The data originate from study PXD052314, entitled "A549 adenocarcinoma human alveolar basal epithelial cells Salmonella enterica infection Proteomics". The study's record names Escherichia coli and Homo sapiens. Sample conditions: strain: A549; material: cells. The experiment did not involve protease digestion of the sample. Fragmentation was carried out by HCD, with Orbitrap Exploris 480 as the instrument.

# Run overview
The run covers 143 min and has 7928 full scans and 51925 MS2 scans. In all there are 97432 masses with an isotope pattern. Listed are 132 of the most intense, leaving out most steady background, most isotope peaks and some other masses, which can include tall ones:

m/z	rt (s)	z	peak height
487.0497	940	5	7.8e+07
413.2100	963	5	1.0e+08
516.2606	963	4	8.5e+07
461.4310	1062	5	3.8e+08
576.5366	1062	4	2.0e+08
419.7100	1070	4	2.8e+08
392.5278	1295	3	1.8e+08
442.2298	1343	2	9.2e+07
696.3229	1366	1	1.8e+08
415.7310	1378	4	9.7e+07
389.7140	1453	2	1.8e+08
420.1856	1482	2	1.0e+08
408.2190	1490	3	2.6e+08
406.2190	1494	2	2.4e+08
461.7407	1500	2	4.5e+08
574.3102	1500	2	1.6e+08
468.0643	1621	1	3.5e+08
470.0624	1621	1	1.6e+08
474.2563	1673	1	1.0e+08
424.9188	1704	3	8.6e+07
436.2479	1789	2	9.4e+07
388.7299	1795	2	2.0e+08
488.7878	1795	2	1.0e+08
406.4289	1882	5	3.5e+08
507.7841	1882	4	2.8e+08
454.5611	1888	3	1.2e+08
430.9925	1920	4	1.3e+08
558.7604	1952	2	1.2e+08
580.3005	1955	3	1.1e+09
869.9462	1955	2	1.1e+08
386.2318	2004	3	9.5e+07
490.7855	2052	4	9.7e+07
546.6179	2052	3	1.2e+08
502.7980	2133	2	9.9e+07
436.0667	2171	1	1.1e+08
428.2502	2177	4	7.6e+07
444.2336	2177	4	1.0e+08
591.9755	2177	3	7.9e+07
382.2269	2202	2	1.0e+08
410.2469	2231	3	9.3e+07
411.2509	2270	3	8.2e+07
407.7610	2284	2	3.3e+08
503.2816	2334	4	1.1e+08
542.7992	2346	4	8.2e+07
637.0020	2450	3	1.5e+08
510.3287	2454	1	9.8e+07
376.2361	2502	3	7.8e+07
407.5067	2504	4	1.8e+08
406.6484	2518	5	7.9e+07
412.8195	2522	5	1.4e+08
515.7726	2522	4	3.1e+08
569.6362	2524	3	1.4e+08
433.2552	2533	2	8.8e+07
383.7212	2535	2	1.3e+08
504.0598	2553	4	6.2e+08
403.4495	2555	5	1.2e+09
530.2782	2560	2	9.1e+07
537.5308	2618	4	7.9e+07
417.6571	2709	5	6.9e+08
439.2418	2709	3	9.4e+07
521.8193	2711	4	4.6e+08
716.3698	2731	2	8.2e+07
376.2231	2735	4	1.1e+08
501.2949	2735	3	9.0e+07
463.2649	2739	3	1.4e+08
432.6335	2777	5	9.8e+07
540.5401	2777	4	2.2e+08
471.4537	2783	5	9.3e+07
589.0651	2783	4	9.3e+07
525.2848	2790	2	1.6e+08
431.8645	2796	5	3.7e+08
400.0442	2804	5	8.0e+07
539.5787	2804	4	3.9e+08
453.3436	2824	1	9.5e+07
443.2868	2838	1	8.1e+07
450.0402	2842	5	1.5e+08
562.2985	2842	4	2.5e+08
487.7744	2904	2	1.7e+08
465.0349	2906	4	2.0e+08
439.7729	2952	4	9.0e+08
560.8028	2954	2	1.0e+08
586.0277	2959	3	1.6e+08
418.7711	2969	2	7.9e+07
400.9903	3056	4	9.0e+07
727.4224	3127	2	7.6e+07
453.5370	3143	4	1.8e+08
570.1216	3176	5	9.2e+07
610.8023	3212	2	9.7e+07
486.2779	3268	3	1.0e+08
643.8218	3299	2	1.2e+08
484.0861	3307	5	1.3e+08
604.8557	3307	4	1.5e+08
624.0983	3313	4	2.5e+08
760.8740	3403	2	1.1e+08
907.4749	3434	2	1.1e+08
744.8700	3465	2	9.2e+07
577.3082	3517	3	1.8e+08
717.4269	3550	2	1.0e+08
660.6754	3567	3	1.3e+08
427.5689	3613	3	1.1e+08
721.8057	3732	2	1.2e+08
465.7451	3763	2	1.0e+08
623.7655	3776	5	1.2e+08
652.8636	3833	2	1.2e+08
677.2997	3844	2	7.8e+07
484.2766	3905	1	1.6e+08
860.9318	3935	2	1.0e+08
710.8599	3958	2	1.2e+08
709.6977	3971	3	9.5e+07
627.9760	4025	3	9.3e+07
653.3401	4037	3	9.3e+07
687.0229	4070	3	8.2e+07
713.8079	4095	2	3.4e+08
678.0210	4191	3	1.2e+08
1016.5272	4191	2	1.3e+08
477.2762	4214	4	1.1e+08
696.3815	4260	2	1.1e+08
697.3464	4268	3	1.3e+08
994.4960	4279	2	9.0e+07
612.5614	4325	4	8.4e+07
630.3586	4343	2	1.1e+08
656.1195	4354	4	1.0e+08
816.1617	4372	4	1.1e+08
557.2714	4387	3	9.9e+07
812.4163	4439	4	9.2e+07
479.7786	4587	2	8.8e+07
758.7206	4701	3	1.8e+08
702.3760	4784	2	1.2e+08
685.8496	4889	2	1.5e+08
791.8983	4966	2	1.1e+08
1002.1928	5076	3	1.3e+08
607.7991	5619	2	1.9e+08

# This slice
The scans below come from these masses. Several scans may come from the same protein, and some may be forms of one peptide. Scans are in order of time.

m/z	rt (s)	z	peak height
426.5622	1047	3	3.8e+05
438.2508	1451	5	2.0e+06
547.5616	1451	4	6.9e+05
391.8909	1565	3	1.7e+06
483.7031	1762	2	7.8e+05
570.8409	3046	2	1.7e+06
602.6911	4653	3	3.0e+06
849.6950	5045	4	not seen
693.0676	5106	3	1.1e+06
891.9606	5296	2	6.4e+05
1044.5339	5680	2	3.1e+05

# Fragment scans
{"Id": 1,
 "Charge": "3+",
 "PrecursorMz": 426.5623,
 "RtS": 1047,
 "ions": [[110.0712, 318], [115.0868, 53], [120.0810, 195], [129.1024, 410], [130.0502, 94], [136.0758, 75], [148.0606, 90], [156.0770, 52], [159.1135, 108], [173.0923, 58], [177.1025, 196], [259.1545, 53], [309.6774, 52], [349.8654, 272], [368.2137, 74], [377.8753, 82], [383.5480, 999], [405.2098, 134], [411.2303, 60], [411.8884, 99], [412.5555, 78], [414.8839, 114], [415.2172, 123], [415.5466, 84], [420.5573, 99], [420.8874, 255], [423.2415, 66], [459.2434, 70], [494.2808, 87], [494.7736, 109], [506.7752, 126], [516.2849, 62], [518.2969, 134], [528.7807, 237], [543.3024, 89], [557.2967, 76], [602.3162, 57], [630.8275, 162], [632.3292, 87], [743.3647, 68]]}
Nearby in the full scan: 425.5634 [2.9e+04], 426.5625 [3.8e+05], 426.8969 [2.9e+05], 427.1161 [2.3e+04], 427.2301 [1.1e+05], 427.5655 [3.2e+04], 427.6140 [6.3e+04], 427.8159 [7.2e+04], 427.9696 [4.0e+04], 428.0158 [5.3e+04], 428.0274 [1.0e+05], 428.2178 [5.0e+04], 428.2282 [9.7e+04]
Candidates:
- GFRRENIRTE 0.99
From: Guanidinoacetate N-methyltransferase (GAMT, Q14353)
Interpreted peaks: 420.8874 = prec-17^3, 528.7807 = y8-17^2, 177.1025 = a2, 120.0810 = Imm-F, 405.2098 = y3, 518.2969 = y4, 506.7752 = b8-17^2, 420.5573 = prec-18^3, 130.0502 = y1-18, 148.0606 = y1, 632.3292 = y5, 557.2967 = b9-17^2, 459.2434 = y7^2, 743.3647 = b6-17, 602.3162 = y9-17^2, 259.1545 = b4^2

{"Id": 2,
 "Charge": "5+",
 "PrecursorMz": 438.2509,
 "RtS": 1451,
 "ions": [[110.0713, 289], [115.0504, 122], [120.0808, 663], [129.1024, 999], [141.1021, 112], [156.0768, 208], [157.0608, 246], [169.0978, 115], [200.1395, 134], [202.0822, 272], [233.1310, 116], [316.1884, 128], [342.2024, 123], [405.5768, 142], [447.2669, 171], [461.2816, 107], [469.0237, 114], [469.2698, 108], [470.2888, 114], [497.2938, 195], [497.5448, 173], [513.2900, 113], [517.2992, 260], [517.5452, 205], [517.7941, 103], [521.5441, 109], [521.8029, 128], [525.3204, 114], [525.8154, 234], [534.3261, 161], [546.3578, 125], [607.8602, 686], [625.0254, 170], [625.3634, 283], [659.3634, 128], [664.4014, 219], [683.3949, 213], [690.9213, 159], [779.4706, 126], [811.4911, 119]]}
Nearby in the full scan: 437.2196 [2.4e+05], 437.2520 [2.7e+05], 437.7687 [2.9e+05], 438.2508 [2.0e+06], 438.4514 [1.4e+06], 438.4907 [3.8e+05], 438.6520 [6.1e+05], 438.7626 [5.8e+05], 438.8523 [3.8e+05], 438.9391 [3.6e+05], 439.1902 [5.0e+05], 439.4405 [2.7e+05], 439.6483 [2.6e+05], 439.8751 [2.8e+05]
Candidates:
- SNLNRQFLFQKKHVGRSK 0.99
From: SUMO-activating enzyme subunit 2 (UBA2, Q9UBT2)
Interpreted peaks: 129.1024 = y1-18, 607.8602 = y10^2, 120.0808 = Imm-F, 110.0713 = Imm-H, 625.3634 = y15^3 iso1, 202.0822 = b2, 525.8154 = y9-17^2, 664.4014 = y11^2, 683.3949 = y6, 447.2669 = y4, 625.0254 = y15^3, 534.3261 = y9^2, 405.5768 = y10^3, 342.2024 = y6^2, 811.4911 = y7, 525.3204 = y9-18^2

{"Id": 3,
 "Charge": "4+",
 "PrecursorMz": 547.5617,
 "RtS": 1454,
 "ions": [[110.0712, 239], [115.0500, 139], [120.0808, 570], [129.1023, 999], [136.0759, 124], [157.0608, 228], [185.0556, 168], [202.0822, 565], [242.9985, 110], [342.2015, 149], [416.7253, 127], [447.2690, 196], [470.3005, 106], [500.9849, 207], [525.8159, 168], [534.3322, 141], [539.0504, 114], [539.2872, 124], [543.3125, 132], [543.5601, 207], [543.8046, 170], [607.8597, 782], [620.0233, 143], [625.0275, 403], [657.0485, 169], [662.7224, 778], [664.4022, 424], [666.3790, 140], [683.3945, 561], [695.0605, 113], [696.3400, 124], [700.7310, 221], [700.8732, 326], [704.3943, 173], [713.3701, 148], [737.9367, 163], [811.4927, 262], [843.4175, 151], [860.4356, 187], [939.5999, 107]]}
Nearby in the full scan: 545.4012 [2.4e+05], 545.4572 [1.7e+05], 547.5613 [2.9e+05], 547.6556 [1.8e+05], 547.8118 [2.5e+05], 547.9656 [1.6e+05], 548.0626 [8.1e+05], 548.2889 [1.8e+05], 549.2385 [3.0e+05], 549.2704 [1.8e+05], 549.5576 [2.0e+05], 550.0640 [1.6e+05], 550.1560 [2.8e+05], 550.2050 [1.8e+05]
The same neutral mass as scan 2, at another charge and at about the same time. The peaks in common include scan 2's b2, y4, y6, y6^2, y7, y10^2, y11^2 and y15^3.
Candidates:
- SNLNRQFLFQKKHVGRSK 0.99
From: SUMO-activating enzyme subunit 2 (UBA2, Q9UBT2)
Interpreted peaks: 129.1023 = y1-18, 607.8597 = y10^2, 662.7224 = y16^3, 120.0808 = Imm-F, 202.0822 = b2, 683.3945 = y6, 664.4022 = y11^2, 625.0275 = y15^3, 811.4927 = y7, 110.0712 = Imm-H, 700.7310 = y17^3, 447.2690 = y4, 860.4356 = b7, 185.0556 = b2-17, 525.8159 = y9-17^2, 737.9367 = y12^2, 843.4175 = b7-17, 342.2015 = y6^2, 713.3701 = b6, 696.3400 = b6-17, 470.3005 = y8^2

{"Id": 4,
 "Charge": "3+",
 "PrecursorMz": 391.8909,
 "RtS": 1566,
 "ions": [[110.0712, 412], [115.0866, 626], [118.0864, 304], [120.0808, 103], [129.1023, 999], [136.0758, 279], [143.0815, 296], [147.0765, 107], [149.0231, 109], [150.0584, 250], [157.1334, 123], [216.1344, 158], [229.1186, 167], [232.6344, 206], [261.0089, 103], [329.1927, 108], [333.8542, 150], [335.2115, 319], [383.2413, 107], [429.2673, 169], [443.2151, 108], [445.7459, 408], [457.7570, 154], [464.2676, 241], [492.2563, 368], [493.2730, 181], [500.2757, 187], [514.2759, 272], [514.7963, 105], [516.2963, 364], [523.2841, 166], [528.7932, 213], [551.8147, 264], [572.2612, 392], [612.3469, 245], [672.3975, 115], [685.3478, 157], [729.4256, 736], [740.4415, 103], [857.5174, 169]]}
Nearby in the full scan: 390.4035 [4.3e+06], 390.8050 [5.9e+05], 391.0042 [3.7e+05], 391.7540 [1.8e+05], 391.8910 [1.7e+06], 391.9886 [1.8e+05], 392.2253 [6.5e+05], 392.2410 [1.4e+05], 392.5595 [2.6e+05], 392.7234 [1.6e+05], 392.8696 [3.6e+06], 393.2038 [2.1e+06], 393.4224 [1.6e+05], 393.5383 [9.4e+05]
Candidates:
- AASSKGGRVLEV 0.99
From: Guanidinoacetate N-methyltransferase (GAMT, Q14353)
Interpreted peaks: 729.4256 = y7, 115.0866 = a2, 516.2963 = y10^2, 118.0864 = y1, 143.0815 = b2, 551.8147 = y11^2, 464.2676 = b10^2, 528.7932 = b11^2, 857.5174 = y8, 429.2673 = y8^2, 229.1186 = y2-18, 672.3975 = y6
Looks chimeric with: ARTYLERHM (3+), giving 150.0584 = y1, 329.1927 = b3, 443.2151 = y3, 492.2563 = b4, 572.2612 = y4, 685.3478 = y5

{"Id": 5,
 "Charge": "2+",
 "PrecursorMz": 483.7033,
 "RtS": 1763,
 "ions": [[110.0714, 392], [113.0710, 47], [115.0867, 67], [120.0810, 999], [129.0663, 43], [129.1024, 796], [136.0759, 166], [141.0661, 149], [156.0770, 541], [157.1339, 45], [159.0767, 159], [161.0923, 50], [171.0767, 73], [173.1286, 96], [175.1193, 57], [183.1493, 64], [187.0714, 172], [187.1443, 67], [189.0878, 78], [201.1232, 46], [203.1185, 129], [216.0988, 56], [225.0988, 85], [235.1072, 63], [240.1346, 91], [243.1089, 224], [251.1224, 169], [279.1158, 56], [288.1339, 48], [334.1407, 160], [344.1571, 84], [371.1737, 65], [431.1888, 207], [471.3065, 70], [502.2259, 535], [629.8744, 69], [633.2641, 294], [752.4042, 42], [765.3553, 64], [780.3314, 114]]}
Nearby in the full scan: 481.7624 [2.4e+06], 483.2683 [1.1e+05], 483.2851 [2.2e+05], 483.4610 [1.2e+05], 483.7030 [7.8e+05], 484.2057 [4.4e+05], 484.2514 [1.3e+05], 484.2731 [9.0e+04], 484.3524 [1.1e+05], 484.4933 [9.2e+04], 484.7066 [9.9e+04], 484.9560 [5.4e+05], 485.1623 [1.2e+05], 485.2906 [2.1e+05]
Candidates:
- ADFMASTSH 0.99
From: Beta-adducin (ADD2, P35612)
Interpreted peaks: 120.0810 = Imm-F, 156.0770 = y1, 502.2259 = y5, 110.0714 = Imm-H, 633.2641 = y6, 243.1089 = y2, 431.1888 = y4, 187.0714 = b2, 251.1224 = internal FM-28, 334.1407 = b3, 159.0767 = a2, 780.3314 = y7, 225.0988 = y2-18, 344.1571 = y3, 189.0878 = internal ST, 171.0767 = internal ST-18, 216.0988 = y4^2, 279.1158 = internal FM, 161.0923 = internal ST-28

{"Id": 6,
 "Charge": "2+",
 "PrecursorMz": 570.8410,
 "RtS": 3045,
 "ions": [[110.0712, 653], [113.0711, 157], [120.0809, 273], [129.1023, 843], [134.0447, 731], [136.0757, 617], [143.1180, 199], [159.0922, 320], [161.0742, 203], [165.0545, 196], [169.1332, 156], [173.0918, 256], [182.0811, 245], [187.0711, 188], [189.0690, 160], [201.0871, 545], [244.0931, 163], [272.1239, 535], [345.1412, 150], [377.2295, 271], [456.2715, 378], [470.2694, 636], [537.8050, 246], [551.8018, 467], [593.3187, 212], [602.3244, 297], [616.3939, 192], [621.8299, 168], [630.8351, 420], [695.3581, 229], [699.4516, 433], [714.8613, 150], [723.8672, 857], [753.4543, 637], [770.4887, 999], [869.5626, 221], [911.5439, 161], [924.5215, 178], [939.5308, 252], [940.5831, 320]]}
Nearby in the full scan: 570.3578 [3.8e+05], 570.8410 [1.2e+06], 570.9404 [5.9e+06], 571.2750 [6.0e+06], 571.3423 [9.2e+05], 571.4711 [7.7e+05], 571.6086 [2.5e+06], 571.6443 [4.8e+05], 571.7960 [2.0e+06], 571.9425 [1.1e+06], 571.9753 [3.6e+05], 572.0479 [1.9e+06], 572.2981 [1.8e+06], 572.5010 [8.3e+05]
Candidates:
- AEAVAGGRVLVV 0.90
From: SUMO-activating enzyme subunit 2 (UBA2, Q9UBT2)
Interpreted peaks: 770.4887 = y8, 201.0871 = b2, 272.1239 = b3, 699.4516 = y7, 173.0918 = a2, 869.5626 = y9, 924.5215 = b10

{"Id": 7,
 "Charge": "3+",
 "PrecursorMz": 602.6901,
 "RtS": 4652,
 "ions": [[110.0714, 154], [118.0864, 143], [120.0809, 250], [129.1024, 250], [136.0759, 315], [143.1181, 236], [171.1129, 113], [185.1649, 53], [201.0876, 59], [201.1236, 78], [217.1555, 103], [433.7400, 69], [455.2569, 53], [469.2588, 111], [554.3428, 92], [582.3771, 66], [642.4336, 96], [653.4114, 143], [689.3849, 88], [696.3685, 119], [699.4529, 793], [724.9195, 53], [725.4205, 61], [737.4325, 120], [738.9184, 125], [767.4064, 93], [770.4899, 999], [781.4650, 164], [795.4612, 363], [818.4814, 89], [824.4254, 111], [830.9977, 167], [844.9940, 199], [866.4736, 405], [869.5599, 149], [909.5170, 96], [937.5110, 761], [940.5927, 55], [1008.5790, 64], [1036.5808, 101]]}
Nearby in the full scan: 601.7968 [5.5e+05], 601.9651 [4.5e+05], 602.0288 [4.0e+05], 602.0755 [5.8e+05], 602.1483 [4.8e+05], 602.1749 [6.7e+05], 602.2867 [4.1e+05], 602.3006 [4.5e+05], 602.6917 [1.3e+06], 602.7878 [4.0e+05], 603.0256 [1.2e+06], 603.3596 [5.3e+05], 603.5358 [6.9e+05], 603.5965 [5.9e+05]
Against scan 6, this peptide measures about 665.38 Da heavier. The peaks in common include that scan's y7, y8 and y9. Shifted by that mass: that scan's b2 to 866.4736 (b8 here), b3 to 937.5110 (b9 here).
Candidates:
- GLPRELAEAVAGGRVLVV 0.99
From: SUMO-activating enzyme subunit 2 (UBA2, Q9UBT2)
Interpreted peaks: 770.4899 = y8, 699.4529 = y7, 937.5110 = b9, 866.4736 = b8, 795.4612 = b16^2, 143.1181 = a2, 844.9940 = b17^2, 869.5599 = y9, 118.0864 = y1, 738.9184 = b15^2, 737.4325 = b7, 696.3685 = internal PRELAE, 171.1129 = b2, 469.2588 = b9^2, 217.1555 = y2, 1036.5808 = b10, 909.5170 = a9, 642.4336 = y6, 818.4814 = y16^2, 689.3849 = b14^2, 433.7400 = b8^2, 1008.5790 = a10, 201.0876 = internal AE, 940.5927 = y10

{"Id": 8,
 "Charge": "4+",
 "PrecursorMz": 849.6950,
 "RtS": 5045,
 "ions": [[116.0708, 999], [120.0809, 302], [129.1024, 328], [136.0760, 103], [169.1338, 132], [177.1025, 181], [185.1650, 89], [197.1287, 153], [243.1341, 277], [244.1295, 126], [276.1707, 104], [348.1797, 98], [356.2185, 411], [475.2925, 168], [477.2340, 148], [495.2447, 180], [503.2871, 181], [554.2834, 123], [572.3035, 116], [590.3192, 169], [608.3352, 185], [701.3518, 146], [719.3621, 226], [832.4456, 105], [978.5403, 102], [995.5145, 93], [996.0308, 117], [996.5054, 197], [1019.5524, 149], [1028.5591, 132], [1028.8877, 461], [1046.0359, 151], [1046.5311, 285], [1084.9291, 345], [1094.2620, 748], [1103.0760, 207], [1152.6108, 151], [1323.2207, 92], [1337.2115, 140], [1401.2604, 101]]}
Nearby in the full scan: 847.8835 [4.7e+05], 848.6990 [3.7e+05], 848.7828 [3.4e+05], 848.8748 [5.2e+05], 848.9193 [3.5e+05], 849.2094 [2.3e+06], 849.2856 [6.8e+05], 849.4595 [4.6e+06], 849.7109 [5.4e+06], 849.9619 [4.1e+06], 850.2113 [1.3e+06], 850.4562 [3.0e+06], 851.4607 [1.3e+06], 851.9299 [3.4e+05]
Candidates: not identified

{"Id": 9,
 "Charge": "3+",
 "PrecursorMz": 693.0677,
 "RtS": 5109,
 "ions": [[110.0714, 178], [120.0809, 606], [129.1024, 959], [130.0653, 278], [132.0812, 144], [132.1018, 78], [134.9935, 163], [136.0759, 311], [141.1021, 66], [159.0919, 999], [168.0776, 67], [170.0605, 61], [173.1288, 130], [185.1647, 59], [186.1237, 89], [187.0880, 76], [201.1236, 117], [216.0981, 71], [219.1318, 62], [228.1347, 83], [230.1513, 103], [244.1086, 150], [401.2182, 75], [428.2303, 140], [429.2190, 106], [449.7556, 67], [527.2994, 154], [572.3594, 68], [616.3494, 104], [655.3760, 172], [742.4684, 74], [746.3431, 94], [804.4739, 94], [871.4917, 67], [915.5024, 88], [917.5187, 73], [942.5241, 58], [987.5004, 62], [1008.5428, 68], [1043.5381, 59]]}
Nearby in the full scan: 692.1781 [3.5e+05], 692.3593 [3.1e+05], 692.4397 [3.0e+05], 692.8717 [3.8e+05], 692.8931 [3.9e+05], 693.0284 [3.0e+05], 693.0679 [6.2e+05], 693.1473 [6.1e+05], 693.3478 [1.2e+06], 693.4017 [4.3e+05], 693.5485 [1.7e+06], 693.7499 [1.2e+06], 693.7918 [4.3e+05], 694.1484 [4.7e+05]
Candidates:
- (+42.01)-ALSRGLPRELAEAVAGGRVL 0.90
From: SUMO-activating enzyme subunit 2 (UBA2, Q9UBT2)
Interpreted peaks: 527.2994 = b5, 804.4739 = y16^2, 915.5024 = b18-17^2, 132.1018 = y1, 742.4684 = y8, 917.5187 = y18-17^2, 572.3594 = y6, 871.4917 = y9, 942.5241 = y10

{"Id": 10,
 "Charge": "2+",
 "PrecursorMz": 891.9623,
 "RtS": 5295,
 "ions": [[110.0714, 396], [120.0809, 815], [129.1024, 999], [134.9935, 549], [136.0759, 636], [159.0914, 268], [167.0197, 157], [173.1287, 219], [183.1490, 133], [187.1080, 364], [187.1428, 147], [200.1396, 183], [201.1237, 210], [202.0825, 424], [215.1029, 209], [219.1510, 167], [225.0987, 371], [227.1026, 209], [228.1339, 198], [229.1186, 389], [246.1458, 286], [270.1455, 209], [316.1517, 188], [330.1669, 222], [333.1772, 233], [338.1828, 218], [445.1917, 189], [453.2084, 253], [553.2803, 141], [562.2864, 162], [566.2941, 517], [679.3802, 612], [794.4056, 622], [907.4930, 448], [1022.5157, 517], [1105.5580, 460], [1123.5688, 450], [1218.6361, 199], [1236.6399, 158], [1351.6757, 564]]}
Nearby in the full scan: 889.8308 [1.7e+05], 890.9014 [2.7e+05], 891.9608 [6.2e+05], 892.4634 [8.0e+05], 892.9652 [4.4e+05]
Candidates:
- SHIDLIDLDTIDVSNL 0.99
From: SUMO-activating enzyme subunit 2 (UBA2, Q9UBT2)
Interpreted peaks: 794.4056 = b7, 679.3802 = b6, 1351.6757 = b12, 566.2941 = b5, 1022.5157 = b9, 1105.5580 = b10-18, 1123.5688 = b10, 907.4930 = b8, 202.0825 = internal SN, 110.0714 = Imm-H, 229.1186 = y2-17, 225.0987 = b2, 187.1080 = internal VS, 246.1458 = y2, 453.2084 = b4, 333.1772 = y3, 330.1669 = internal LDT, 338.1828 = b3, 215.1029 = internal DV, 1218.6361 = b11-18, 228.1339 = y2-18, 445.1917 = internal DLDT, 316.1517 = y3-17, 562.2864 = b10^2, 1236.6399 = b11, 553.2803 = b10-18^2

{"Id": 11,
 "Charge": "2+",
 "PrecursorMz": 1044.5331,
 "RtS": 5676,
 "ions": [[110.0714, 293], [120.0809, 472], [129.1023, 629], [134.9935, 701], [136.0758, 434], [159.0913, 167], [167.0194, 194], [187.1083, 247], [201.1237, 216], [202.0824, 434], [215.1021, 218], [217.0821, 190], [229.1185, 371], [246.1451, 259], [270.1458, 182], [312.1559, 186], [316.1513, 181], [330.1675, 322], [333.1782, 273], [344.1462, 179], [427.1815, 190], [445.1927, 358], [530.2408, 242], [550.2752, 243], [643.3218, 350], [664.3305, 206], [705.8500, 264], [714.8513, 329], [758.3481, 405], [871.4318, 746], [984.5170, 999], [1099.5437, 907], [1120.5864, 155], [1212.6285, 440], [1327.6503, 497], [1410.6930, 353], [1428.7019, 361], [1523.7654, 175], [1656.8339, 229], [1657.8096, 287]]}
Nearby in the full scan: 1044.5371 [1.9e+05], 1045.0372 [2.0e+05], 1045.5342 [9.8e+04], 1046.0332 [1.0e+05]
Relative to scan 10, this peptide measures about 305.14 Da heavier. The peaks in common include that scan's y2 and y3. Moved by the same mass: scan 10's b2 to 530.2408 (b5 here), b3 to 643.3218 (b6 here), b4 to 758.3481 (b7 here), b5 to 871.4318 (b8 here), b6 to 984.5170 (b9 here).
Candidates:
- TGFSHIDLIDLDTIDVSNL 0.99
From: SUMO-activating enzyme subunit 2 (UBA2, Q9UBT2)
Interpreted peaks: 984.5170 = b9, 1099.5437 = b10, 871.4318 = b8, 1327.6503 = b12, 120.0809 = Imm-F, 1212.6285 = b11, 202.0824 = internal SN, 758.3481 = b7, 229.1185 = y2-17, 1428.7019 = b13, 445.1927 = internal DLDT, 1410.6930 = b13-18, 643.3218 = b6, 714.8513 = b13^2, 330.1675 = internal LDT, 110.0714 = Imm-H, 333.1782 = y3, 705.8500 = b13-18^2, 246.1451 = y2, 187.1083 = internal VS, 550.2752 = b10^2, 530.2408 = b5, 215.1021 = internal DV, 664.3305 = b12^2, 217.0821 = internal DT, 312.1559 = internal LDT-18, 316.1513 = y3-17, 344.1462 = internal DLD, 1523.7654 = b14-18

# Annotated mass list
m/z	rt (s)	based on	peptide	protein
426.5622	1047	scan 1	GFRRENIRTE	GAMT
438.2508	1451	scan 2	SNLNRQFLFQKKHVGRSK	UBA2
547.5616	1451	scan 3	SNLNRQFLFQKKHVGRSK	UBA2
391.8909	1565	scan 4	AASSKGGRVLEV	GAMT
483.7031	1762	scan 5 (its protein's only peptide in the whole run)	ADFMASTSH	ADD2 (rests on one peptide)
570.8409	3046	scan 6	AEAVAGGRVLVV	UBA2
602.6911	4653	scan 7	GLPRELAEAVAGGRVLVV	UBA2
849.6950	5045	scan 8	not assigned	-
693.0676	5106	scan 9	(+42.01)-ALSRGLPRELAEAVAGGRVL	UBA2
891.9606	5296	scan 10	SHIDLIDLDTIDVSNL	UBA2
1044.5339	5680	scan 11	TGFSHIDLIDLDTIDVSNL	UBA2

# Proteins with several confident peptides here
- Scans 1 and 4: 2 peptides of Guanidinoacetate N-methyltransferase (GAMT, Q14353). These scans cover residues 56-67 and 201-210 of its 236 residues.
- Scans 2, 3, 6, 7, 9, 10 and 11: 6 peptides of SUMO-activating enzyme subunit 2 (UBA2, Q9UBT2). These scans cover residues 2-23 and 39-72 of its 640 residues.